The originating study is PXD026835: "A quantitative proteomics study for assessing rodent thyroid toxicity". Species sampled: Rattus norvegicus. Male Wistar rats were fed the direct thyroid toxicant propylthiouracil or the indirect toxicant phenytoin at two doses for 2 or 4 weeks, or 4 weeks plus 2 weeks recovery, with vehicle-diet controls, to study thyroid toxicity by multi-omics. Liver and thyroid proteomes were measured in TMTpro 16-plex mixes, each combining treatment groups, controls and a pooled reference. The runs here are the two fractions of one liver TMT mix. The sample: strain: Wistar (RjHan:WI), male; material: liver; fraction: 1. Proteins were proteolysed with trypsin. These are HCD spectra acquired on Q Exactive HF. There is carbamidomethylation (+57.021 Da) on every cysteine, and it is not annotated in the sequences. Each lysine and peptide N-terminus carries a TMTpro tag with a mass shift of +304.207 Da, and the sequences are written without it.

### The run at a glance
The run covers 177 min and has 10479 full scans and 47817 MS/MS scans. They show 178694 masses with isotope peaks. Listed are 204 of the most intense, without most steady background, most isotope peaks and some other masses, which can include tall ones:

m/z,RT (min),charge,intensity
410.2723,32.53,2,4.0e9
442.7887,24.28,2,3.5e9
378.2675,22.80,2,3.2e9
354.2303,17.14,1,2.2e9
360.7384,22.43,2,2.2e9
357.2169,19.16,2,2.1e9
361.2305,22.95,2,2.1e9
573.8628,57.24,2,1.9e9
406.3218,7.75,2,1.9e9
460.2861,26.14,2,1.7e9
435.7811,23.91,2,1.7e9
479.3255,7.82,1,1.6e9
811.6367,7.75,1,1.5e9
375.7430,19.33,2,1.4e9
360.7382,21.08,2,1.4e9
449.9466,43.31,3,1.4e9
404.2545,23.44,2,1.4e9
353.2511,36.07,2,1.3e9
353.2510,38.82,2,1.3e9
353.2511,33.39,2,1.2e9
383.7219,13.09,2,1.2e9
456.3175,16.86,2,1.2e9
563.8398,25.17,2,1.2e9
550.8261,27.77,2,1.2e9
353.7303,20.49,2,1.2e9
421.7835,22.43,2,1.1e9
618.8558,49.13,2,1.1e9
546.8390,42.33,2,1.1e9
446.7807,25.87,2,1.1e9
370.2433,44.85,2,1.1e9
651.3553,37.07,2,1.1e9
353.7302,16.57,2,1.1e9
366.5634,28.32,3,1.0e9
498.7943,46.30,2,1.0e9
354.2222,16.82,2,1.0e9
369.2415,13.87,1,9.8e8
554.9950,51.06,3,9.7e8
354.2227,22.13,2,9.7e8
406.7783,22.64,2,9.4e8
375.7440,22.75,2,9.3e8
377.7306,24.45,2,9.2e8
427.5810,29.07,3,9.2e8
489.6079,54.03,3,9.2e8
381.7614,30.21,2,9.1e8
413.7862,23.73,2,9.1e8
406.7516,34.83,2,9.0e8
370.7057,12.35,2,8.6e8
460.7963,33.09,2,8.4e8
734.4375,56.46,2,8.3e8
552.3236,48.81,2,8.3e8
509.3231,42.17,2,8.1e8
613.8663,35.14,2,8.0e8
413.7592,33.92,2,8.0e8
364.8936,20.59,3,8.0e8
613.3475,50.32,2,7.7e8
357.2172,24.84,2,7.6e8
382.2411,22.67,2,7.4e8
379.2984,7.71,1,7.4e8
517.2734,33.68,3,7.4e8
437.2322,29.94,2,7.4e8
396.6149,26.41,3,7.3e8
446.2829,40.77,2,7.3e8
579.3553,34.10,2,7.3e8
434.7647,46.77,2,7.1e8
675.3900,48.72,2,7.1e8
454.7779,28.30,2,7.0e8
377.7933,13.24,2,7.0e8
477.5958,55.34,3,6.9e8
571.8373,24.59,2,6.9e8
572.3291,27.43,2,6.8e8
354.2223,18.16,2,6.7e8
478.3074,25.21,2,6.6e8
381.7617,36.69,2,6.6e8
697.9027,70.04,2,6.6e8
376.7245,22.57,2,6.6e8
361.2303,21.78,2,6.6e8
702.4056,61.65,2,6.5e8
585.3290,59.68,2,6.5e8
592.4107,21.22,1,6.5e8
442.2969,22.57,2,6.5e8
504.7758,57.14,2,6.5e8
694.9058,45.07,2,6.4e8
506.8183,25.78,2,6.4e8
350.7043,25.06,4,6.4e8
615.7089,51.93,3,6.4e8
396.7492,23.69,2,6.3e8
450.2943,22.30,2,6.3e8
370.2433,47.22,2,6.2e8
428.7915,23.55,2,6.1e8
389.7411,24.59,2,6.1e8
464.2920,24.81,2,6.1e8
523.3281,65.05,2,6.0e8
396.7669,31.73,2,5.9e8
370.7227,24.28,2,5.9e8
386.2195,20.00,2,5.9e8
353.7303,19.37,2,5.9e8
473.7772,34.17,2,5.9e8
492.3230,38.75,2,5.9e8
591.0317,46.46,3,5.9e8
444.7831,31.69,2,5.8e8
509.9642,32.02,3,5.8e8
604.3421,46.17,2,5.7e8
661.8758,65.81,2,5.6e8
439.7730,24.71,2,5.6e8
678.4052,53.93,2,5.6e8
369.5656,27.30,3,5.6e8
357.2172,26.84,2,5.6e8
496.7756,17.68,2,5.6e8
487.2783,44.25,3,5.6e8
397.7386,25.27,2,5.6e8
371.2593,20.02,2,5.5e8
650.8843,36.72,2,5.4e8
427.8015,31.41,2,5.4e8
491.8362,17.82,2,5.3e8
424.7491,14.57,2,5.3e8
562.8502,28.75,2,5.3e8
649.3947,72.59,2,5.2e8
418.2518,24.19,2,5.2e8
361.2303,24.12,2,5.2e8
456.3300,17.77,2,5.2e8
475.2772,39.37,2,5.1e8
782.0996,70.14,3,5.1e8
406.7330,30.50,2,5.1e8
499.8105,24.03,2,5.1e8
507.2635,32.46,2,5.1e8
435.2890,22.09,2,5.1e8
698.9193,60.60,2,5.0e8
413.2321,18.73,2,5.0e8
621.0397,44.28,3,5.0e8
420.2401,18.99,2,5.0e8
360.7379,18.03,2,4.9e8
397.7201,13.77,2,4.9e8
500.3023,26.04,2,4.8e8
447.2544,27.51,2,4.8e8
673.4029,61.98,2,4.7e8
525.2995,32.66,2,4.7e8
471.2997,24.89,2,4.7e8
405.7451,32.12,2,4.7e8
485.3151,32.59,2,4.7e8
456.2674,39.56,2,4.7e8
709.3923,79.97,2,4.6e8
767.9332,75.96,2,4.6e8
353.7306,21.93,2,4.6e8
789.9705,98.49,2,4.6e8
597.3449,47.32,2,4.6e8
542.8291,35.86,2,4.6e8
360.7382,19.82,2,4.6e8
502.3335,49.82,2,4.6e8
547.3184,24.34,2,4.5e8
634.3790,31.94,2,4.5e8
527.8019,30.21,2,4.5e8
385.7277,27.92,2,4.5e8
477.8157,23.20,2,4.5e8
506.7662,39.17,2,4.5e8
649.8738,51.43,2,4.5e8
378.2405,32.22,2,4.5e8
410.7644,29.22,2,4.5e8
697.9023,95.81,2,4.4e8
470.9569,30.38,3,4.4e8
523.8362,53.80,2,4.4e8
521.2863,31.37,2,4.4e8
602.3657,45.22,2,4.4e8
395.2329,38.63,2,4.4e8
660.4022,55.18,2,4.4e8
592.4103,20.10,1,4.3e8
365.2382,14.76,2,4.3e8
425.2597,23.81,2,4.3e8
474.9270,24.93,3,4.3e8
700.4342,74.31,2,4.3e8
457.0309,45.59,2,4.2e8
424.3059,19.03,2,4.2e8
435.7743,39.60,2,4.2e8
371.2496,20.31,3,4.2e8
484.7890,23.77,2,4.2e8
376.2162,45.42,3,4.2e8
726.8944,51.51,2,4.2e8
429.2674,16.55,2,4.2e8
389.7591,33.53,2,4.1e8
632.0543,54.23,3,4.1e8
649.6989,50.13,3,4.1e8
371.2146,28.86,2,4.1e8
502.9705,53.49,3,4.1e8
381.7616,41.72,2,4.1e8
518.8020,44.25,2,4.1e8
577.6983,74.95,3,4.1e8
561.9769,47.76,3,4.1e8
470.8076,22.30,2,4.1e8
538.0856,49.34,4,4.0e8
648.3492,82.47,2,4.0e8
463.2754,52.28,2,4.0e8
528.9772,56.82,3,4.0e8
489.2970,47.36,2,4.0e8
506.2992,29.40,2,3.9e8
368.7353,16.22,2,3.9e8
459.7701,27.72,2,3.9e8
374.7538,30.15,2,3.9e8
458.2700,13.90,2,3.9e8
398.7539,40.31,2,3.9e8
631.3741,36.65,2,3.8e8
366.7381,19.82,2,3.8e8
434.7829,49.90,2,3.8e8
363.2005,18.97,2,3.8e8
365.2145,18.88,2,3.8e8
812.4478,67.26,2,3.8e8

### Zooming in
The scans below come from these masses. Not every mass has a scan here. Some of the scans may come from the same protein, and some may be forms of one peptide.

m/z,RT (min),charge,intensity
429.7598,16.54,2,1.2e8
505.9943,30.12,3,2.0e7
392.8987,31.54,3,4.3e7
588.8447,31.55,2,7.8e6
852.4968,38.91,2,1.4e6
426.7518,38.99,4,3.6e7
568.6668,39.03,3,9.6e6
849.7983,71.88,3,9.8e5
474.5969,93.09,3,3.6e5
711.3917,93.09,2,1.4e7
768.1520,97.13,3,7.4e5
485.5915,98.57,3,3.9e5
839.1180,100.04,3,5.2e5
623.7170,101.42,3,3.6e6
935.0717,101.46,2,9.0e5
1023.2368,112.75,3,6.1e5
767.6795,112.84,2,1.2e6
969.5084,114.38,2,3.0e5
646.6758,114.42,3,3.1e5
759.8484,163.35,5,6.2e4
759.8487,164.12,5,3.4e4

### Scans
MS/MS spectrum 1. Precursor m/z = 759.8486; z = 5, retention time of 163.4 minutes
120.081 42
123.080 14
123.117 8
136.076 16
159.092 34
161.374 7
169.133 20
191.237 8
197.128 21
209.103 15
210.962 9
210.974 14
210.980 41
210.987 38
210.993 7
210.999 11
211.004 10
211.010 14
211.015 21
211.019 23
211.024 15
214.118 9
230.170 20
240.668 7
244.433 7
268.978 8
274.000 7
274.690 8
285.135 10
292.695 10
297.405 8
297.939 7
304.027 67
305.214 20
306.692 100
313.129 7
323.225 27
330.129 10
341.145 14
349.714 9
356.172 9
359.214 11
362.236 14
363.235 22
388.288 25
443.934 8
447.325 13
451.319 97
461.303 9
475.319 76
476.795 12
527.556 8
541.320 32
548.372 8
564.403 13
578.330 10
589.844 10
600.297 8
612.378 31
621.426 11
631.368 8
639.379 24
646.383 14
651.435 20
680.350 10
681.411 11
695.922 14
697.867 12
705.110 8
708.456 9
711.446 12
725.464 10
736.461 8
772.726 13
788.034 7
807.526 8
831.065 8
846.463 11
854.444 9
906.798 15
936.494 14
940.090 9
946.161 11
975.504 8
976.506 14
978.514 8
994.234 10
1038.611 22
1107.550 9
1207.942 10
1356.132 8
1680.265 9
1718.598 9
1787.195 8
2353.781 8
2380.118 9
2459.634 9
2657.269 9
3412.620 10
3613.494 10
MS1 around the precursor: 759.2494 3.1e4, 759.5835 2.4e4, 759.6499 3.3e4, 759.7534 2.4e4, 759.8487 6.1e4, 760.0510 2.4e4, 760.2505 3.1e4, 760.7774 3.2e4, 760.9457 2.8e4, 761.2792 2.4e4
Possible peptides:
#1 GIHLINEPVIFHAVFSMIKPFLTEK as its M+2 isotope - 99%
Explained peaks: 120.081 -> imm(F), 305.214 -> intact tag, 306.692 -> b3++, 341.145 -> internal NEP, 356.172 -> internal FHA, 362.236 -> b1, 363.235 -> b4++, 447.325 -> a2, 451.319 -> y1, 475.319 -> b2, 476.795 -> b6++, 541.320 -> b7++, 589.844 -> b8++, 612.378 -> b3, 639.379 -> b9++, 681.411 -> y3, 695.922 -> b10++, 725.464 -> b4, 1038.611 -> y6

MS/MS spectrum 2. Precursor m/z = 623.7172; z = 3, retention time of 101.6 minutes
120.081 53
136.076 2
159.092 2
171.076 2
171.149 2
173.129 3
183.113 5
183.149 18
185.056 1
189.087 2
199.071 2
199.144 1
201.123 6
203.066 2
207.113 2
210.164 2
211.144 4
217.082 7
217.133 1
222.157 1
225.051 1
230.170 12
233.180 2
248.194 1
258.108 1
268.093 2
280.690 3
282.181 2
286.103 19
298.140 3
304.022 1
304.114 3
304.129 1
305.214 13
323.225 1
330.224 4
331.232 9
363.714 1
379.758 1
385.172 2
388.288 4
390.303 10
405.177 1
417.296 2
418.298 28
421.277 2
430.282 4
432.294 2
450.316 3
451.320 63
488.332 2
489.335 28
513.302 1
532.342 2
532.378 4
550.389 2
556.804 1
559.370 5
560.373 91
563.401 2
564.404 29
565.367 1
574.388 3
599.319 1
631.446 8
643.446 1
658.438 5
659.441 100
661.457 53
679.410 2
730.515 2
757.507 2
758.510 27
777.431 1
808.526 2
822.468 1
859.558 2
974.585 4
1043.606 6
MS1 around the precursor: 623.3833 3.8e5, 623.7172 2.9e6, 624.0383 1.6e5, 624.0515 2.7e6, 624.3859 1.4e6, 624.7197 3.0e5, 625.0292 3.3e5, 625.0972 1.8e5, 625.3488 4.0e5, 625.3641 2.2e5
Possible peptides:
#1 IAAVVTDSFPLK - 99%
Explained peaks: 120.081 -> imm(F), 171.149 -> internal VV-CO, 173.129 -> internal VT-CO, 183.113 -> internal VT-H2O, 183.149 -> internal PL-CO, 185.056 -> internal DS-H2O, 189.087 -> internal TD-CO, 199.071 -> internal TD-H2O, 199.144 -> internal VV, 201.123 -> internal VT, 203.066 -> internal DS, 211.144 -> internal PL, 217.082 -> internal TD, 286.103 -> internal TDS-H2O, 304.114 -> internal TDS, 305.214 -> intact tag, 331.232 -> y3++, 390.303 -> a1, 418.298 -> b1, 451.320 -> y1, 489.335 -> b2, 532.378 -> a3, 560.373 -> b3, 564.404 -> y2, 631.446 -> a4, 643.446 -> y3-H2O, 659.441 -> b4, 661.457 -> y3, 730.515 -> a5, 758.510 -> b5, 808.526 -> y4, 859.558 -> b6, 974.585 -> b7, 1043.606 -> b8-H2O

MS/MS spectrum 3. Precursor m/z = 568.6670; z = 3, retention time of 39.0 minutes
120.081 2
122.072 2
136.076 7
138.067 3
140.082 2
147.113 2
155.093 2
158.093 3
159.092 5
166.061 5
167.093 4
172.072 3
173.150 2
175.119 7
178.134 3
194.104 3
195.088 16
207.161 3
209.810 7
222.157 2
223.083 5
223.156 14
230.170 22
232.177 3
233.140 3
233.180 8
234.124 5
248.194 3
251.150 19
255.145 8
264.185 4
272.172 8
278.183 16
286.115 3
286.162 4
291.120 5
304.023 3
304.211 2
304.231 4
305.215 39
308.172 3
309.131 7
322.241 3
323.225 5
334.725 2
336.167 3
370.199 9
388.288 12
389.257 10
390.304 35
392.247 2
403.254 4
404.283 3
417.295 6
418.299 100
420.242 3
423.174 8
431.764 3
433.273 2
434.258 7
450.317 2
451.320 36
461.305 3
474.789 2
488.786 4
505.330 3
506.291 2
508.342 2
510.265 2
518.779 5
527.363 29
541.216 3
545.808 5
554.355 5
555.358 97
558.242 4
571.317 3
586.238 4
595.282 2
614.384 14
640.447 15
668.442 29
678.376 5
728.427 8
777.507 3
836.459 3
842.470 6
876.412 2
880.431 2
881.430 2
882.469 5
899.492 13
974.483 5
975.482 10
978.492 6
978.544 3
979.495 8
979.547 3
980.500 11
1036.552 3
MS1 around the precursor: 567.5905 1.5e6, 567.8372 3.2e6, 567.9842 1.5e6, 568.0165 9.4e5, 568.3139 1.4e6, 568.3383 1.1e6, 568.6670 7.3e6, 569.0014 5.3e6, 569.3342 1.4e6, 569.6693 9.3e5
Possible peptides:
#1 IHLHGNNYK - 99%
Explained peaks: 136.076 -> imm(Y), 167.093 -> internal HG-CO, 172.072 -> internal GN, 195.088 -> internal HG, 223.156 -> internal HL-CO, 251.150 -> internal HL, 278.183 -> b2++, 286.115 -> internal GNN, 305.215 -> intact tag, 308.172 -> internal LHG, 309.131 -> internal HGN, 334.725 -> b3++, 390.304 -> a1, 403.254 -> b4++, 418.299 -> b1, 423.174 -> internal HGNN, 431.764 -> b5++, 451.320 -> y1, 488.786 -> b6++, 510.265 -> y6-NH3++, 518.779 -> y6++, 527.363 -> a2, 545.808 -> b7++, 555.358 -> b2, 614.384 -> y2, 640.447 -> a3, 668.442 -> b3, 728.427 -> y3, 842.470 -> y4, 882.469 -> y5-NH3, 899.492 -> y5, 1036.552 -> y6

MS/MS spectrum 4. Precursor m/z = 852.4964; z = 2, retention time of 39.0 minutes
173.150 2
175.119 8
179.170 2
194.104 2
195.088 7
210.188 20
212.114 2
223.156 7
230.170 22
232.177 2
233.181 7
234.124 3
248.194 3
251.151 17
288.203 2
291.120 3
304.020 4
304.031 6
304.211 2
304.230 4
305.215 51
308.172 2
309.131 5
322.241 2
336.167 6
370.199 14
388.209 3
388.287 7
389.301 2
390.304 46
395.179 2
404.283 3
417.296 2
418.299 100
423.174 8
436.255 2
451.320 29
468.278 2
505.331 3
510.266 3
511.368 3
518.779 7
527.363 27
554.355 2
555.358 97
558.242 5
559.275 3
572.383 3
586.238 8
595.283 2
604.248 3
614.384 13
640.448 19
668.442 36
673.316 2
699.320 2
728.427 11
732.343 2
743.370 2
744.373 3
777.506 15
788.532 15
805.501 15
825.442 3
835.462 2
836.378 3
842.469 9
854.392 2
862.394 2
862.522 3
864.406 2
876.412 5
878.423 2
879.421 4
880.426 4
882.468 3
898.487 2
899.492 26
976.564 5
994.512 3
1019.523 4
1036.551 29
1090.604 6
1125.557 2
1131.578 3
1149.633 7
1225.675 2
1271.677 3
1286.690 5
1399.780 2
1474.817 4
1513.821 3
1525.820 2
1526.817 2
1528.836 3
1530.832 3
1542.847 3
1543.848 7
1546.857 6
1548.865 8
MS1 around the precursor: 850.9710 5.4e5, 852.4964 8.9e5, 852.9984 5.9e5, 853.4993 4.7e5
Same neutral mass as scan 3, in a different charge state and at about the same time. Recurring here: that scan's b3, y1, y2, y3, y4, y5, y6 and y6++.
Possible peptides:
#1 IHLHGNNYK - 99%
Explained peaks: 195.088 -> internal HG, 223.156 -> internal HL-CO, 251.151 -> internal HL, 305.215 -> intact tag, 308.172 -> internal LHG, 309.131 -> internal HGN, 388.209 -> internal HLH, 390.304 -> a1, 418.299 -> b1, 423.174 -> internal HGNN, 451.320 -> y1, 510.266 -> y6-NH3++, 518.779 -> y6++, 527.363 -> a2, 555.358 -> b2, 614.384 -> y2, 640.448 -> a3, 668.442 -> b3, 728.427 -> y3, 777.506 -> a4, 805.501 -> b4, 825.442 -> y4-NH3, 842.469 -> y4, 862.522 -> b5, 882.468 -> y5-NH3, 899.492 -> y5, 976.564 -> b6, 1019.523 -> y6-NH3, 1036.551 -> y6, 1090.604 -> b7, 1149.633 -> y7, 1286.690 -> y8

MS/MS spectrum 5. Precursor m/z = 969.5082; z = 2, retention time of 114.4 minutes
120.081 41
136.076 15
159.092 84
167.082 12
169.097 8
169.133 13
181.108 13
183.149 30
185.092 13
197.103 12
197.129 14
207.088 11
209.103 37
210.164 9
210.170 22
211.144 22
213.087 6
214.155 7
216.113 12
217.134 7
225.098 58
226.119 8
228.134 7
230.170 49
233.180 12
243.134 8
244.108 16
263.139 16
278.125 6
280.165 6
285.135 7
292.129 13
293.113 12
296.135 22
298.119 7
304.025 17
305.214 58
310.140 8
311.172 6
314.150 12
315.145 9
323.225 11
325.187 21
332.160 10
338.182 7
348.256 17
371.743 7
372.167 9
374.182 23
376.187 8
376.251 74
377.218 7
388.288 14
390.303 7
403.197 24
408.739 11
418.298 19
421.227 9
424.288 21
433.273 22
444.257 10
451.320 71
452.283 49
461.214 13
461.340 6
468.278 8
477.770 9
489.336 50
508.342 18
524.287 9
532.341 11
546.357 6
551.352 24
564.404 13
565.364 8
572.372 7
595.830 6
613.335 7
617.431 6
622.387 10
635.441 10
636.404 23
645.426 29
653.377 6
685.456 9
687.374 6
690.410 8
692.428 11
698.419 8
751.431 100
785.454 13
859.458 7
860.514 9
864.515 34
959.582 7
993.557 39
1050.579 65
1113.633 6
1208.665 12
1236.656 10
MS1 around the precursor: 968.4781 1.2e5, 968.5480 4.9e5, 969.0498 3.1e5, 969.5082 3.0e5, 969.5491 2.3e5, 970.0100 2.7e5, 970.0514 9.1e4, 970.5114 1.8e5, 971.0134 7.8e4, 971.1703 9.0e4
Possible peptides:
#1 AIFDLEGWQISHAF - 99%
Explained peaks: 120.081 -> imm(F), 159.092 -> imm(W), 278.125 -> internal SHA-H2O, 296.135 -> internal SHA, 305.214 -> intact tag, 338.182 -> internal ISH, 348.256 -> a1, 372.167 -> internal GWQ, 374.182 -> y3, 376.187 -> internal IFD, 376.251 -> b1, 461.214 -> y4, 461.340 -> a2, 489.336 -> b2, 636.404 -> b3, 751.431 -> b4, 864.515 -> b5, 993.557 -> b6, 1050.579 -> b7, 1208.665 -> a8, 1236.656 -> b8

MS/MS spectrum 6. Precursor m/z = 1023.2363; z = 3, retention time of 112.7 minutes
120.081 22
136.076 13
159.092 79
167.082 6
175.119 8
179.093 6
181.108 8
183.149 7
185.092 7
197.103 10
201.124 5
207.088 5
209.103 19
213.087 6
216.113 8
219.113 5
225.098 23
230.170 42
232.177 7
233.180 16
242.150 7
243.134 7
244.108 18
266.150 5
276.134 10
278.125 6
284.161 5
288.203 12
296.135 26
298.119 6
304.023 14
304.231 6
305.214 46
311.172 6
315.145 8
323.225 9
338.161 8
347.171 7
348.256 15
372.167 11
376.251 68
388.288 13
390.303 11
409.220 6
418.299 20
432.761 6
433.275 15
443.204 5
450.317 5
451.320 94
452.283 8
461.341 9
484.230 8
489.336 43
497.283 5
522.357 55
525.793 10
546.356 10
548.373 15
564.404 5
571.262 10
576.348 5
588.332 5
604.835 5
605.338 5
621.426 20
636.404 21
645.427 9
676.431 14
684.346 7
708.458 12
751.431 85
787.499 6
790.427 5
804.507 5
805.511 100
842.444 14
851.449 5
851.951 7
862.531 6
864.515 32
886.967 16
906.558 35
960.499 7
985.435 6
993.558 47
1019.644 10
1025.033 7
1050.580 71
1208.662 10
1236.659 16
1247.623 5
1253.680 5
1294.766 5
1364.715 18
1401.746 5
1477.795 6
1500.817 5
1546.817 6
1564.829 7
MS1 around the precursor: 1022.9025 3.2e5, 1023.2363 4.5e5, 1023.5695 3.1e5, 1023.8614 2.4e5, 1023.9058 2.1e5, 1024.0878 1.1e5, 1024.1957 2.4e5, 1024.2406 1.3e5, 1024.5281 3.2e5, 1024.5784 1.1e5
Possible peptides:
#1 AIFDLEGWQISHAFQITPSVAK as its M+1 isotope - 99%
Explained peaks: 120.081 -> imm(F), 159.092 -> imm(W), 167.082 -> internal PS-H2O, 181.108 -> internal HA-CO, 185.092 -> internal PS, 197.103 -> internal SH-CO, 201.124 -> internal IS, 207.088 -> internal SH-H2O, 209.103 -> internal HA, 216.113 -> internal GW-CO, 219.113 -> internal AF, 225.098 -> internal SH, 242.150 -> internal QI, 243.134 -> internal LE, 244.108 -> internal GW, 266.150 -> internal PSV-H2O, 276.134 -> internal FQ, 278.125 -> internal SHA-H2O, 284.161 -> internal PSV, 296.135 -> internal SHA, 305.214 -> intact tag, 315.145 -> internal WQ, 347.171 -> internal AFQ, 348.256 -> a1, 372.167 -> internal GWQ, 376.251 -> b1, 409.220 -> internal ISHA, 443.204 -> internal SHAF, 451.320 -> y1, 461.341 -> a2, 484.230 -> internal HAFQ, 489.336 -> b2, 522.357 -> y2, 621.426 -> y3, 636.404 -> b3, 708.458 -> y4, 751.431 -> b4, 787.499 -> y5-H2O, 805.511 -> y5, 842.444 -> b12-H2O++, 851.449 -> b12++, 851.951 -> b12++ isotope, 864.515 -> b5, 886.967 -> b13++, 906.558 -> y6, 960.499 -> b14++, 993.558 -> b6, 1019.644 -> y7, 1050.580 -> b7, 1208.662 -> a8, 1236.659 -> b8, 1294.766 -> y9, 1364.715 -> b9, 1477.795 -> b10, 1546.817 -> b11-H2O, 1564.829 -> b11

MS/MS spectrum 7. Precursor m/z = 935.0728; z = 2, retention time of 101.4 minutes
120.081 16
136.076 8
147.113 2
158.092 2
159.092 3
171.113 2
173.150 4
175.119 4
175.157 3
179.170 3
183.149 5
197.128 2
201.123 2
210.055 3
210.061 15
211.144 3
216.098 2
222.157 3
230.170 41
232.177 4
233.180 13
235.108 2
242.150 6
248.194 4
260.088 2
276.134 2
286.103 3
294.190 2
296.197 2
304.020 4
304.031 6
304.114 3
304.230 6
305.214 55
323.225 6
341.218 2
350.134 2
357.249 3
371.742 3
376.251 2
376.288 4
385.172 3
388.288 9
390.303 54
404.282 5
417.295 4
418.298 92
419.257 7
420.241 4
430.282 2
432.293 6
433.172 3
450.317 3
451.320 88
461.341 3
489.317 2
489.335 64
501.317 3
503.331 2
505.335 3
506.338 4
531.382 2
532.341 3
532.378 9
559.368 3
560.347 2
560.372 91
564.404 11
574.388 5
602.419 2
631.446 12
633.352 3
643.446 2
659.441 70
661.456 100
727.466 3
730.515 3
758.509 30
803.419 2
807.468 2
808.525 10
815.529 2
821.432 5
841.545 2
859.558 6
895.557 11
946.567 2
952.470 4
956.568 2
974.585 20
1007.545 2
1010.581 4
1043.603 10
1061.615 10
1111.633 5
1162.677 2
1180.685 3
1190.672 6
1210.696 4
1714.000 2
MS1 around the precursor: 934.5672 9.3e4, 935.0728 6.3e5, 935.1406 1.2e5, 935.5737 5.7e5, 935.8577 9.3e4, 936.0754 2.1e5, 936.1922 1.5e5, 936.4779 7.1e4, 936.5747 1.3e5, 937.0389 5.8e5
The same neutral mass as scan 2, in a different charge state and at about the same time. The peaks in common include that scan's b4, b5, b6, b7, y1, y2, y3 and y4.
Possible peptides:
#1 IAAVVTDSFPLK - 99%
Explained peaks: 120.081 -> imm(F), 171.113 -> internal AV, 183.149 -> internal PL-CO, 201.123 -> internal VT, 211.144 -> internal PL, 235.108 -> internal SF, 242.150 -> internal AAV, 286.103 -> internal TDS-H2O, 304.114 -> internal TDS, 305.214 -> intact tag, 341.218 -> internal AAVV, 350.134 -> internal DSF, 390.303 -> a1, 418.298 -> b1, 451.320 -> y1, 461.341 -> a2, 489.335 -> b2, 532.378 -> a3, 560.372 -> b3, 564.404 -> y2, 631.446 -> a4, 643.446 -> y3-H2O, 659.441 -> b4, 661.456 -> y3, 730.515 -> a5, 758.509 -> b5, 808.525 -> y4, 841.545 -> b6-H2O, 859.558 -> b6, 895.557 -> y5, 956.568 -> b7-H2O, 974.585 -> b7, 1010.581 -> y6, 1043.603 -> b8-H2O, 1061.615 -> b8, 1111.633 -> y7, 1190.672 -> b9-H2O, 1210.696 -> y8

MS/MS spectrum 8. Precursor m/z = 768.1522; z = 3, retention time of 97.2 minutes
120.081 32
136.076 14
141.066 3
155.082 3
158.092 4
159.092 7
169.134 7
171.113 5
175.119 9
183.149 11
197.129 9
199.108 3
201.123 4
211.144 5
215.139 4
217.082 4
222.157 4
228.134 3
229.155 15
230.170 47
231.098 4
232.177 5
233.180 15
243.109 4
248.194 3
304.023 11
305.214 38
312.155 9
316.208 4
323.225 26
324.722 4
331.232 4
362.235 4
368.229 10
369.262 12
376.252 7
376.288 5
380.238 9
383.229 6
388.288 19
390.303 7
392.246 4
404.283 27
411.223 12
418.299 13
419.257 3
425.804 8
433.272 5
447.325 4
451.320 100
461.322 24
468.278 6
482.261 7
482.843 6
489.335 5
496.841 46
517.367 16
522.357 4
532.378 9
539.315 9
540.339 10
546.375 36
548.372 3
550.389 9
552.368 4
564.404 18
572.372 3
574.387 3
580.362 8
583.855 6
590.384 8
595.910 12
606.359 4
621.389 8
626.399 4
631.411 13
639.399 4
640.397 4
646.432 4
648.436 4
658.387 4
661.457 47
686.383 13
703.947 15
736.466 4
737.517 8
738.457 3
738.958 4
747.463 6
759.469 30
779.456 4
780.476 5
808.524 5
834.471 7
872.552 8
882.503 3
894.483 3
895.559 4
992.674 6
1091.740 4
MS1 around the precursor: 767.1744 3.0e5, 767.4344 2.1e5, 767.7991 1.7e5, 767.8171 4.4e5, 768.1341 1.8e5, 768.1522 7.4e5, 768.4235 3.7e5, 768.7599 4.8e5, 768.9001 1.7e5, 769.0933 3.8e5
Possible peptides:
#1 KIAAVVTDSFPLK as its M+1 isotope - 99%
Explained peaks: 120.081 -> imm(F), 305.214 -> intact tag, 331.232 -> y3++, 369.262 -> b1++, 425.804 -> b2++, 451.320 -> y1, 461.322 -> b3++, 496.841 -> b4++, 546.375 -> b5++, 564.404 -> y2, 595.910 -> b6++, 646.432 -> b7++, 661.457 -> y3, 703.947 -> b8++, 737.517 -> b1, 738.457 -> b9-H2O++, 738.958 -> b9-H2O++ isotope, 747.463 -> b9++, 808.524 -> y4, 895.559 -> y5, 992.674 -> b4, 1091.740 -> b5

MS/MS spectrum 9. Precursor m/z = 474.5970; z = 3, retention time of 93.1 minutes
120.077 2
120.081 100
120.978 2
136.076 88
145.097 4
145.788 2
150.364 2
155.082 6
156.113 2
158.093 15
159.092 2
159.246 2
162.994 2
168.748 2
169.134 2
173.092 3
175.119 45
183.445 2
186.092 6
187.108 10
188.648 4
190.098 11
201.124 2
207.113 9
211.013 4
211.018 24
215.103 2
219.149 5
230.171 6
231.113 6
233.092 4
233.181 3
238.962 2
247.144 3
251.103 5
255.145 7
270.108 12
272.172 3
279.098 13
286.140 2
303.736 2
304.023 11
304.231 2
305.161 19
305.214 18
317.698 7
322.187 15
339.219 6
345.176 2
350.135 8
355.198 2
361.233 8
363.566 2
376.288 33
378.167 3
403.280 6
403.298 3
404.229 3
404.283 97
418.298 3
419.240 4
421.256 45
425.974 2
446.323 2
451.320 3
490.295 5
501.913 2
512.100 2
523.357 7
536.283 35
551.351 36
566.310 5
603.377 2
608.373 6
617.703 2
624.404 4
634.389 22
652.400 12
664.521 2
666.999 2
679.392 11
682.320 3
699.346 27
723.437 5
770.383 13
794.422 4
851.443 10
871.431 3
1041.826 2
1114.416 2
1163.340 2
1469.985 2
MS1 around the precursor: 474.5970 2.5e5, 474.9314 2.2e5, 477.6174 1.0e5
Possible peptides:
#1 VFTAYDVFR - 99%
Explained peaks: 120.081 -> imm(F), 136.076 -> imm(Y), 145.097 -> internal TA-CO, 155.082 -> internal TA-H2O, 158.093 -> y1-NH3, 173.092 -> internal TA, 175.119 -> y1, 187.108 -> internal DV-CO, 215.103 -> internal DV, 219.149 -> internal VF-CO, 247.144 -> internal VF, 251.103 -> internal YD-CO, 279.098 -> internal YD, 305.161 -> y2-NH3, 305.214 -> intact tag, 322.187 -> y2, 350.135 -> internal AYD, 376.288 -> a1, 378.167 -> internal YDV, 404.229 -> y3-NH3, 404.283 -> b1, 421.256 -> y3, 523.357 -> a2, 536.283 -> y4, 551.351 -> b2, 624.404 -> a3, 634.389 -> b3-H2O, 652.400 -> b3, 682.320 -> y5-NH3, 699.346 -> y5, 723.437 -> b4, 770.383 -> y6, 871.431 -> y7

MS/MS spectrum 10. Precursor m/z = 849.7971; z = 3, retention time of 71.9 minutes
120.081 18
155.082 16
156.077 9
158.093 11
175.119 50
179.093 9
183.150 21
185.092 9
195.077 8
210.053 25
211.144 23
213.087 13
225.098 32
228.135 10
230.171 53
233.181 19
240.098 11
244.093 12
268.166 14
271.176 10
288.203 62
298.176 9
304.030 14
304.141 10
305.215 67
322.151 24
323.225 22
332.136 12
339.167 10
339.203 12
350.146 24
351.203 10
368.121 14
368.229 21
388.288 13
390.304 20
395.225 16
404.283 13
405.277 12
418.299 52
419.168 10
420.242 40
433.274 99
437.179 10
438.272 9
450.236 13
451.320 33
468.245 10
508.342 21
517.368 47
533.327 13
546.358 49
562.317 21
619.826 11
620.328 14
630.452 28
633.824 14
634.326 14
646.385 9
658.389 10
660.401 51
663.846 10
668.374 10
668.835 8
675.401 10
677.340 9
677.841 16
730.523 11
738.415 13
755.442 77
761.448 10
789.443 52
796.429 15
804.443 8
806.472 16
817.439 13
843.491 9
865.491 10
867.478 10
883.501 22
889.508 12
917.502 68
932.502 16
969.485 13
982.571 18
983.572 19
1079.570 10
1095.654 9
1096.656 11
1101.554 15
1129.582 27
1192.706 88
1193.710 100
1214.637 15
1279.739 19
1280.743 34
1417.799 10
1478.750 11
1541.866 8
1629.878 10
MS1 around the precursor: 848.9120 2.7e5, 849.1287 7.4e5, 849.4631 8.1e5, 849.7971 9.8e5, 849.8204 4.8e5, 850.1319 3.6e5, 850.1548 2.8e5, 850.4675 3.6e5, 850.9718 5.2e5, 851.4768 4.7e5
Possible peptides:
#1 QLNEQPDHSPLVQPGLAELR as its M+2 isotope - 99%
Explained peaks: 158.093 -> y1-NH3, 175.119 -> y1, 268.166 -> internal PGL, 271.176 -> y2-NH3, 288.203 -> y2, 298.176 -> internal SPL, 304.141 -> internal HSP-H2O, 305.215 -> intact tag, 322.151 -> internal HSP, 339.203 -> internal PGLA, 350.146 -> internal PDH, 405.277 -> a1, 433.274 -> b1, 437.179 -> internal PDHS, 438.272 -> internal PLVQ, 468.245 -> internal PGLAE, 546.358 -> b2, 633.824 -> b8++, 634.326 -> b8++ isotope, 658.389 -> y6, 660.401 -> b3, 677.340 -> b9++, 677.841 -> b9++ isotope, 738.415 -> y7-NH3, 755.442 -> y7, 761.448 -> a4, 789.443 -> b4, 865.491 -> y8-H2O, 883.501 -> y8, 889.508 -> a5, 917.502 -> b5, 982.571 -> y9, 983.572 -> y9 isotope, 1095.654 -> y10, 1096.656 -> y10 isotope, 1129.582 -> b7, 1192.706 -> y11, 1193.710 -> y11 isotope, 1279.739 -> y12, 1280.743 -> y12 isotope

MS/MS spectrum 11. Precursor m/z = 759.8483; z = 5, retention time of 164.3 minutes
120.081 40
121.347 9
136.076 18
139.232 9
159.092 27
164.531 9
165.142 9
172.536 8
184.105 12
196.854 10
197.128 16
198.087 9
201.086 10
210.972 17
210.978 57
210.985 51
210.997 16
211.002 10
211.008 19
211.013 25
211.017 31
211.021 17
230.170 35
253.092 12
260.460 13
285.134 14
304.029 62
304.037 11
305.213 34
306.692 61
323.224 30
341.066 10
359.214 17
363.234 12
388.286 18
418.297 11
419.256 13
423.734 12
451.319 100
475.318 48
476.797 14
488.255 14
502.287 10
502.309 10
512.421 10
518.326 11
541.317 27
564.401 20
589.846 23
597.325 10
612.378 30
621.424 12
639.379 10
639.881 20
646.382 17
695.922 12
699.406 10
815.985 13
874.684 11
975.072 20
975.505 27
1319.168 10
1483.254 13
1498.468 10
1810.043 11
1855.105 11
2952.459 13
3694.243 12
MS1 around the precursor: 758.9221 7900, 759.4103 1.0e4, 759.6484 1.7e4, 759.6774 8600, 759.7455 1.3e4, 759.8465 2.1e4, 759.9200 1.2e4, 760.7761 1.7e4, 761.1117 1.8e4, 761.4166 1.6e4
Possible peptides:
#1 GIHLINEPVIFHAVFSMIKPFLTEK as its M+2 isotope - 90%
Explained peaks: 120.081 -> imm(F), 305.213 -> intact tag, 306.692 -> b3++, 363.234 -> b4++, 451.319 -> y1, 475.318 -> b2, 476.797 -> b6++, 541.317 -> b7++, 589.846 -> b8++, 612.378 -> b3, 639.379 -> b9++, 639.881 -> b9++ isotope, 695.922 -> b10++, 975.072 -> y11++

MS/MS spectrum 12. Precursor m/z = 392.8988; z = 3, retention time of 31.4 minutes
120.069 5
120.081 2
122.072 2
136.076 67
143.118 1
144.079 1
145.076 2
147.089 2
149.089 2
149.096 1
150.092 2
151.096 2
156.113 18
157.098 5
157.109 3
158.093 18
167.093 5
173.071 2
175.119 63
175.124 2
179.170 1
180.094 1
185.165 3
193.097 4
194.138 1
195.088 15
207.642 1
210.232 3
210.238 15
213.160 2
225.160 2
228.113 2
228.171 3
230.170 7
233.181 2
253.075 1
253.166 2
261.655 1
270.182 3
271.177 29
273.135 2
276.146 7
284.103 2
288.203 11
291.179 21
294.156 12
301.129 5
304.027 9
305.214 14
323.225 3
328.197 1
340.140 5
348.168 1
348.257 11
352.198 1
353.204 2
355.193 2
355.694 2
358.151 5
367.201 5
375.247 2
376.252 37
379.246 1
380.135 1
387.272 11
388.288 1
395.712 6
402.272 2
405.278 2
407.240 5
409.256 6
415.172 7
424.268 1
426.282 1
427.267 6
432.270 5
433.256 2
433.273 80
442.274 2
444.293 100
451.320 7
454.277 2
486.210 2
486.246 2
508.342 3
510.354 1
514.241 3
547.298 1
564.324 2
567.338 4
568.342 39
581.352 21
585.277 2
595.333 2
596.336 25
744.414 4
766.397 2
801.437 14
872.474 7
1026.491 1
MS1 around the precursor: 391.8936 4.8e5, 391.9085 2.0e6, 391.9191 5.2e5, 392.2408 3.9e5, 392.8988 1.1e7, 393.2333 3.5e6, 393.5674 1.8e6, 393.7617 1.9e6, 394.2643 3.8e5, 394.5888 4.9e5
Possible peptides:
#1 AGYHGVLR - 99%
Explained peaks: 136.076 -> imm(Y), 157.098 -> internal GV, 157.109 -> y1-H2O, 158.093 -> y1-NH3, 167.093 -> internal HG-CO, 175.119 -> y1, 185.165 -> internal VL-CO, 194.138 -> y3++, 195.088 -> internal HG, 213.160 -> internal VL, 270.182 -> internal GVL, 271.177 -> y2-NH3, 273.135 -> internal YH-CO, 288.203 -> y2, 291.179 -> y5++, 294.156 -> internal HGV, 301.129 -> internal YH, 305.214 -> intact tag, 348.257 -> a1, 358.151 -> internal GYH, 367.201 -> b4++, 376.252 -> b1, 387.272 -> y3, 395.712 -> b5++, 405.278 -> a2, 407.240 -> internal HGVL, 415.172 -> internal GYHG, 426.282 -> y4-H2O, 427.267 -> y4-NH3, 433.273 -> b2, 444.293 -> y4, 564.324 -> y5-NH3, 568.342 -> a3, 581.352 -> y5, 596.336 -> b3, 744.414 -> y6, 801.437 -> y7

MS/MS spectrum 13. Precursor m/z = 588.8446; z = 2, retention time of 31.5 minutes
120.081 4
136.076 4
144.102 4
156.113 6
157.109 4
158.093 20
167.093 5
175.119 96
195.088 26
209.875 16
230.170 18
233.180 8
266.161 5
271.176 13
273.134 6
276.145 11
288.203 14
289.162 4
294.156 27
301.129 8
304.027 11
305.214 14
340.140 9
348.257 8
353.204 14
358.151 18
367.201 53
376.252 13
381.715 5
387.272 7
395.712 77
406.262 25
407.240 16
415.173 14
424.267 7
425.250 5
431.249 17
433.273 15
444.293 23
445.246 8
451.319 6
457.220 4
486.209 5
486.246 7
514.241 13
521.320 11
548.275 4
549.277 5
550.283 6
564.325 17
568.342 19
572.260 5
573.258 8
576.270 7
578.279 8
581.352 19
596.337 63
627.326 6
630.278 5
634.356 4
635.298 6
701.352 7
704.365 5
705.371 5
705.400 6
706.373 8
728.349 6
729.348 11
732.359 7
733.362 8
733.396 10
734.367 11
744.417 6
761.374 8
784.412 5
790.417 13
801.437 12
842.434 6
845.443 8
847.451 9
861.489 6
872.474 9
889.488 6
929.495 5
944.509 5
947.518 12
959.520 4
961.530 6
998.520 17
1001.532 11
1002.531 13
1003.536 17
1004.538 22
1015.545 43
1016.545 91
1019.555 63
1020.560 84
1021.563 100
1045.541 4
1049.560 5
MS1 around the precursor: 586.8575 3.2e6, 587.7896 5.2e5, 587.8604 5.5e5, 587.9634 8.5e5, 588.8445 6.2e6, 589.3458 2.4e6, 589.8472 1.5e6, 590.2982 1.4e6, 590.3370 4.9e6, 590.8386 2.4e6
The same neutral mass as scan 12, at another charge and at about the same time. Shared peaks include that scan's b5++, y1, y2, y3, y4, y5, y6 and y7.
Possible peptides:
#1 AGYHGVLR - 99%
Explained peaks: 136.076 -> imm(Y), 157.109 -> y1-H2O, 158.093 -> y1-NH3, 175.119 -> y1, 271.176 -> y2-NH3, 288.203 -> y2, 294.156 -> internal HGV, 305.214 -> intact tag, 348.257 -> a1, 358.151 -> internal GYH, 367.201 -> b4++, 376.252 -> b1, 387.272 -> y3, 395.712 -> b5++, 407.240 -> internal HGVL, 415.173 -> internal GYHG, 433.273 -> b2, 444.293 -> y4, 445.246 -> b6++, 457.220 -> internal YHGV, 564.325 -> y5-NH3, 568.342 -> a3, 581.352 -> y5, 596.337 -> b3, 705.400 -> a4, 733.396 -> b4, 744.417 -> y6, 784.412 -> y7-NH3, 790.417 -> b5, 801.437 -> y7, 861.489 -> a6, 889.488 -> b6

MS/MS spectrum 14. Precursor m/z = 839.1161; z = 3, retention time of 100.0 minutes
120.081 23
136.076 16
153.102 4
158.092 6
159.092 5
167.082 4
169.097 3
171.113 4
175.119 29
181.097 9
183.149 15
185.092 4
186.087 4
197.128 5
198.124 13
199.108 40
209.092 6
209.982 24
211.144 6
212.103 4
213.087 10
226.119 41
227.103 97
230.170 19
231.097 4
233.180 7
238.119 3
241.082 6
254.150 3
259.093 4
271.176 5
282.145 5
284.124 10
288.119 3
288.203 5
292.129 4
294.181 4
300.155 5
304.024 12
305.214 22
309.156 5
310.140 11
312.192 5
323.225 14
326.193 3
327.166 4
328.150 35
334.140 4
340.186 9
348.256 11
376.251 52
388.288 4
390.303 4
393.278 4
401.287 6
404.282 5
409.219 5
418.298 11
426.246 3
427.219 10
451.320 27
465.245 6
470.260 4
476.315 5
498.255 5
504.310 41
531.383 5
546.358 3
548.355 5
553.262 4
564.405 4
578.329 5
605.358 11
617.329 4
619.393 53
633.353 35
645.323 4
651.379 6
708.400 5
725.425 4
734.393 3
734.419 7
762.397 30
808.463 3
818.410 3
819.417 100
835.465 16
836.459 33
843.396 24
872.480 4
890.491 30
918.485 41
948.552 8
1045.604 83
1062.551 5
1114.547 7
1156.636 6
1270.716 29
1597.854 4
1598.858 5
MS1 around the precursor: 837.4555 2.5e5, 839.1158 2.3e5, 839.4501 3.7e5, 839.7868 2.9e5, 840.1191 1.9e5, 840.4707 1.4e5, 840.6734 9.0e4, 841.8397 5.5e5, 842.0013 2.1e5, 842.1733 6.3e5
Possible peptides:
#1 AQEEGVPETPQPLTDAFLLR - 99%
Explained peaks: 120.081 -> imm(F), 158.092 -> y1-NH3, 171.113 -> internal TP-CO, 175.119 -> y1, 181.097 -> internal TP-H2O, 183.149 -> internal PL-CO, 197.128 -> internal VP, 198.124 -> internal PQ-CO, 199.108 -> internal TP, 209.092 -> internal PE-H2O, 211.144 -> internal PL, 213.087 -> internal ET-H2O, 226.119 -> internal PQ, 227.103 -> internal PE, 231.097 -> internal ET, 241.082 -> internal EE-H2O, 254.150 -> internal GVP, 259.093 -> internal EE, 271.176 -> y2-NH3, 288.119 -> internal TDA, 288.203 -> y2, 294.181 -> internal PLT-H2O, 305.214 -> intact tag, 309.156 -> internal TPQ-H2O, 310.140 -> internal PET-H2O, 312.192 -> internal PLT, 327.166 -> internal TPQ, 328.150 -> internal PET, 334.140 -> internal DAF, 348.256 -> a1, 376.251 -> b1, 401.287 -> y3, 427.219 -> internal VPET, 476.315 -> a2, 498.255 -> internal PLTDA, 504.310 -> b2, 548.355 -> y4, 553.262 -> internal PETPQ, 578.329 -> y10-H2O++, 605.358 -> a3, 619.393 -> y5, 633.353 -> b3, 645.323 -> internal PLTDAF, 734.419 -> y6, 762.397 -> b4, 819.417 -> b5, 835.465 -> y7, 890.491 -> a6, 918.485 -> b6, 948.552 -> y8, 1045.604 -> y9, 1156.636 -> y10-NH3, 1270.716 -> y11, 1597.854 -> y14, 1598.858 -> y14 isotope

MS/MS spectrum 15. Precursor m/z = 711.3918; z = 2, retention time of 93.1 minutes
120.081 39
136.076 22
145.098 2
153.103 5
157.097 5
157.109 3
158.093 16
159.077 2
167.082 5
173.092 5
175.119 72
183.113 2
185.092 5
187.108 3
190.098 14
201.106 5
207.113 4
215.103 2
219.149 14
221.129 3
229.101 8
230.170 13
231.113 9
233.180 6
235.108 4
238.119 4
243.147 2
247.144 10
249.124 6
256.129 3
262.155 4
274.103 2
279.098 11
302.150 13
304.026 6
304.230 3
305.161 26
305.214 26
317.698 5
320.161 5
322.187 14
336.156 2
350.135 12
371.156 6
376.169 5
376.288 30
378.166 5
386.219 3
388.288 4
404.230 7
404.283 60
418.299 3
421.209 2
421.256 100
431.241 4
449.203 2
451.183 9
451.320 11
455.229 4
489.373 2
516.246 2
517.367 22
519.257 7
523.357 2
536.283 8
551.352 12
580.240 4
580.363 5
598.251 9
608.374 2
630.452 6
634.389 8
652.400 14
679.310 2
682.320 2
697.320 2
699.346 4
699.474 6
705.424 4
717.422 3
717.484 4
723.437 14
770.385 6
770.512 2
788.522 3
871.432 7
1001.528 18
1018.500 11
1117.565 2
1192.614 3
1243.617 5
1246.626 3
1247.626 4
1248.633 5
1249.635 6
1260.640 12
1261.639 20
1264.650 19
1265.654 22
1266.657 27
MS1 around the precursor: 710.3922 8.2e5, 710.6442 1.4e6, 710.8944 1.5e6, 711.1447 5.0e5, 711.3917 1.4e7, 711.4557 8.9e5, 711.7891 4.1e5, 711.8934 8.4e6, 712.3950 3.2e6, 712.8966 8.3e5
The same neutral mass as scan 9, in a different charge state and at about the same time. Shared peaks include that scan's b4, y1, y2, y3, y4, y5, y6 and y7.
Possible peptides:
#1 VFTAYDVFR - 99%
Explained peaks: 120.081 -> imm(F), 136.076 -> imm(Y), 145.098 -> internal TA-CO, 157.109 -> y1-H2O, 158.093 -> y1-NH3, 173.092 -> internal TA, 175.119 -> y1, 187.108 -> internal DV-CO, 207.113 -> internal AY-CO, 215.103 -> internal DV, 219.149 -> internal VF-CO, 221.129 -> internal FT-CO, 231.113 -> internal FT-H2O, 235.108 -> internal AY, 247.144 -> internal VF, 249.124 -> internal FT, 279.098 -> internal YD, 302.150 -> internal FTA-H2O, 305.161 -> y2-NH3, 305.214 -> intact tag, 320.161 -> internal FTA, 322.187 -> y2, 336.156 -> internal TAY, 350.135 -> internal AYD, 376.288 -> a1, 378.166 -> internal YDV, 404.230 -> y3-NH3, 404.283 -> b1, 421.256 -> y3, 449.203 -> internal AYDV, 451.183 -> internal TAYD, 519.257 -> y4-NH3, 523.357 -> a2, 536.283 -> y4, 551.352 -> b2, 634.389 -> b3-H2O, 652.400 -> b3, 682.320 -> y5-NH3, 699.346 -> y5, 705.424 -> b4-H2O, 723.437 -> b4, 770.385 -> y6, 871.432 -> y7, 1001.528 -> b6, 1018.500 -> y8

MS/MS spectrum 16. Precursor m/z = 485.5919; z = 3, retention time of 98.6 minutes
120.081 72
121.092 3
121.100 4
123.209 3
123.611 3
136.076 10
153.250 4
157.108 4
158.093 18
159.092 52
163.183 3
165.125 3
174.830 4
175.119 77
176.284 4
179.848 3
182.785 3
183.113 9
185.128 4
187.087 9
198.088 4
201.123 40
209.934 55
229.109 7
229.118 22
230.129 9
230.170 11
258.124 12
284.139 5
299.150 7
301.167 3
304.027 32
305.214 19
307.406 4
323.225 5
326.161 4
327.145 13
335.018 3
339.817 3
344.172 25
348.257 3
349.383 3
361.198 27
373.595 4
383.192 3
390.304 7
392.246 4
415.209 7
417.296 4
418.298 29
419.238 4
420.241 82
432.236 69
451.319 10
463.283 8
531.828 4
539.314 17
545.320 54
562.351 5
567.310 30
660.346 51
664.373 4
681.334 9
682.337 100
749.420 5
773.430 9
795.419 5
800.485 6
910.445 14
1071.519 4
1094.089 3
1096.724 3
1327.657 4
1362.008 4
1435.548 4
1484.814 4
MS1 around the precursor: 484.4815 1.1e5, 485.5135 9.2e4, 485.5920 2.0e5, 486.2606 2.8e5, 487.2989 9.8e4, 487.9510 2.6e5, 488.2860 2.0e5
Possible peptides:
#1 DFDLDLAWR - 99%
Explained peaks: 120.081 -> imm(F), 157.108 -> y1-H2O, 158.093 -> y1-NH3, 159.092 -> imm(W), 175.119 -> y1, 185.128 -> internal LA, 201.123 -> internal DL-CO, 229.118 -> internal DL, 230.129 -> internal AW-CO, 258.124 -> internal AW, 305.214 -> intact tag, 344.172 -> y2-NH3, 361.198 -> y2, 392.246 -> a1, 415.209 -> y3-NH3, 420.241 -> b1, 432.236 -> y3, 539.314 -> a2, 545.320 -> y4, 567.310 -> b2, 660.346 -> y5, 682.337 -> b3, 773.430 -> y6, 795.419 -> b4, 910.445 -> b5

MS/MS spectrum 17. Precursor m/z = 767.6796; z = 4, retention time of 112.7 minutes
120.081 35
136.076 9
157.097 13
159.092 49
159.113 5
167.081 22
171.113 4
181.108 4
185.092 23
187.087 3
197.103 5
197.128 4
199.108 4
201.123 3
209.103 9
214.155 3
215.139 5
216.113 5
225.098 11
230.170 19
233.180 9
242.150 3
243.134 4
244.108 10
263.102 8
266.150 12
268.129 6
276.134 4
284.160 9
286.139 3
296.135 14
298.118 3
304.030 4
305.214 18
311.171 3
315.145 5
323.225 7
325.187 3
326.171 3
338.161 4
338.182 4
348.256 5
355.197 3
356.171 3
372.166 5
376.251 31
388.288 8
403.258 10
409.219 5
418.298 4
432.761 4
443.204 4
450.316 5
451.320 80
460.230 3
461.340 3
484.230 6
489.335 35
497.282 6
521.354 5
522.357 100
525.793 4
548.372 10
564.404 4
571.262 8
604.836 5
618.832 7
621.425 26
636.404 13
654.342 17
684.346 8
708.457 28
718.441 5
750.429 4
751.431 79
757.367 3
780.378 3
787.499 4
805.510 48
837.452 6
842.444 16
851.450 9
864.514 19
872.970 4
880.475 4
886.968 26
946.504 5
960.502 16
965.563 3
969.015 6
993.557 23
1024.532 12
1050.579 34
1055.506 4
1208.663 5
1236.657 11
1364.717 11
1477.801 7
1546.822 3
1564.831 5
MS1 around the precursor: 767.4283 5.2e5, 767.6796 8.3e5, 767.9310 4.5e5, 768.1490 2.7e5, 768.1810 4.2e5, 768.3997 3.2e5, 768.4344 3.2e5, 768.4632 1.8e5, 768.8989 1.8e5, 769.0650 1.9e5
Possible peptides:
#1 AIFDLEGWQISHAFQITPSVAK as its M+1 isotope - 99%
Explained peaks: 120.081 -> imm(F), 157.097 -> internal PS-CO, 159.092 -> imm(W), 167.081 -> internal PS-H2O, 171.113 -> internal VA, 181.108 -> internal HA-CO, 185.092 -> internal PS, 197.103 -> internal SH-CO, 197.128 -> internal IT-H2O, 199.108 -> internal TP, 201.123 -> internal IS, 209.103 -> internal HA, 214.155 -> internal QI-CO, 215.139 -> internal IT, 216.113 -> internal GW-CO, 225.098 -> internal SH, 242.150 -> internal QI, 243.134 -> internal LE, 244.108 -> internal GW, 263.102 -> internal FD, 266.150 -> internal PSV-H2O, 268.129 -> internal TPS-H2O, 276.134 -> internal FQ, 284.160 -> internal PSV, 286.139 -> internal TPS, 296.135 -> internal SHA, 305.214 -> intact tag, 315.145 -> internal WQ, 338.182 -> internal ISH, 348.256 -> a1, 355.197 -> internal PSVA, 356.171 -> internal HAF, 372.166 -> internal GWQ, 376.251 -> b1, 403.258 -> y5++, 409.219 -> internal ISHA, 443.204 -> internal SHAF, 451.320 -> y1, 461.340 -> a2, 484.230 -> internal HAFQ, 489.335 -> b2, 522.357 -> y2, 621.425 -> y3, 636.404 -> b3, 708.457 -> y4, 751.431 -> b4, 787.499 -> y5-H2O, 805.510 -> y5, 842.444 -> b12-H2O++, 851.450 -> b12++, 864.514 -> b5, 886.968 -> b13++, 960.502 -> b14++, 965.563 -> a6, 993.557 -> b6, 1024.532 -> b15++, 1050.579 -> b7, 1208.663 -> a8, 1236.657 -> b8, 1364.717 -> b9, 1477.801 -> b10, 1546.822 -> b11-H2O, 1564.831 -> b11

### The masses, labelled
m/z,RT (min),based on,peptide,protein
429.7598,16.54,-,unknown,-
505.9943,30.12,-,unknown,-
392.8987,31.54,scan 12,AGYHGVLR,Ttpa
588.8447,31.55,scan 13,AGYHGVLR,Ttpa
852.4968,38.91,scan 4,IHLHGNNYK,Ttpa
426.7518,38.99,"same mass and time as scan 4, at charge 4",IHLHGNNYK,Ttpa
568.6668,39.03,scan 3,IHLHGNNYK,Ttpa
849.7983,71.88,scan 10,QLNEQPDHSPLVQPGLAELR as its M+2 isotope,Ttpa
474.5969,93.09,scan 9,VFTAYDVFR,Ttpa
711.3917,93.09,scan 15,VFTAYDVFR,Ttpa
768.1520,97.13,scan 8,KIAAVVTDSFPLK as its M+1 isotope,Ttpa
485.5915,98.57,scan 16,DFDLDLAWR,Ttpa
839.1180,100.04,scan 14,AQEEGVPETPQPLTDAFLLR,Ttpa
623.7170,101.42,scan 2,IAAVVTDSFPLK,Ttpa
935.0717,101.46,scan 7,IAAVVTDSFPLK,Ttpa
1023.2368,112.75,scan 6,AIFDLEGWQISHAFQITPSVAK as its M+1 isotope,Ttpa
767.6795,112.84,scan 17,AIFDLEGWQISHAFQITPSVAK as its M+1 isotope,Ttpa
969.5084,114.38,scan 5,AIFDLEGWQISHAF,Ttpa
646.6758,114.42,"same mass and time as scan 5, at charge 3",AIFDLEGWQISHAF,Ttpa
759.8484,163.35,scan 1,GIHLINEPVIFHAVFSMIKPFLTEK as its M+2 isotope,Ttpa
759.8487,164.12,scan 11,GIHLINEPVIFHAVFSMIKPFLTEK as its M+2 isotope,Ttpa

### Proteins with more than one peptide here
- Scans 1, 2, 3, 4, 5, 6, 7, 8, 9, 10, 11, 12, 13, 14, 15, 16 and 17: 11 peptides of Alpha-tocopherol transfer protein (Ttpa, P41034). These scans cover residues 13-32, 35-54, 60-68, 98-105, 126-134, 156-190, 193-217 and 222-230 of its 278 residues.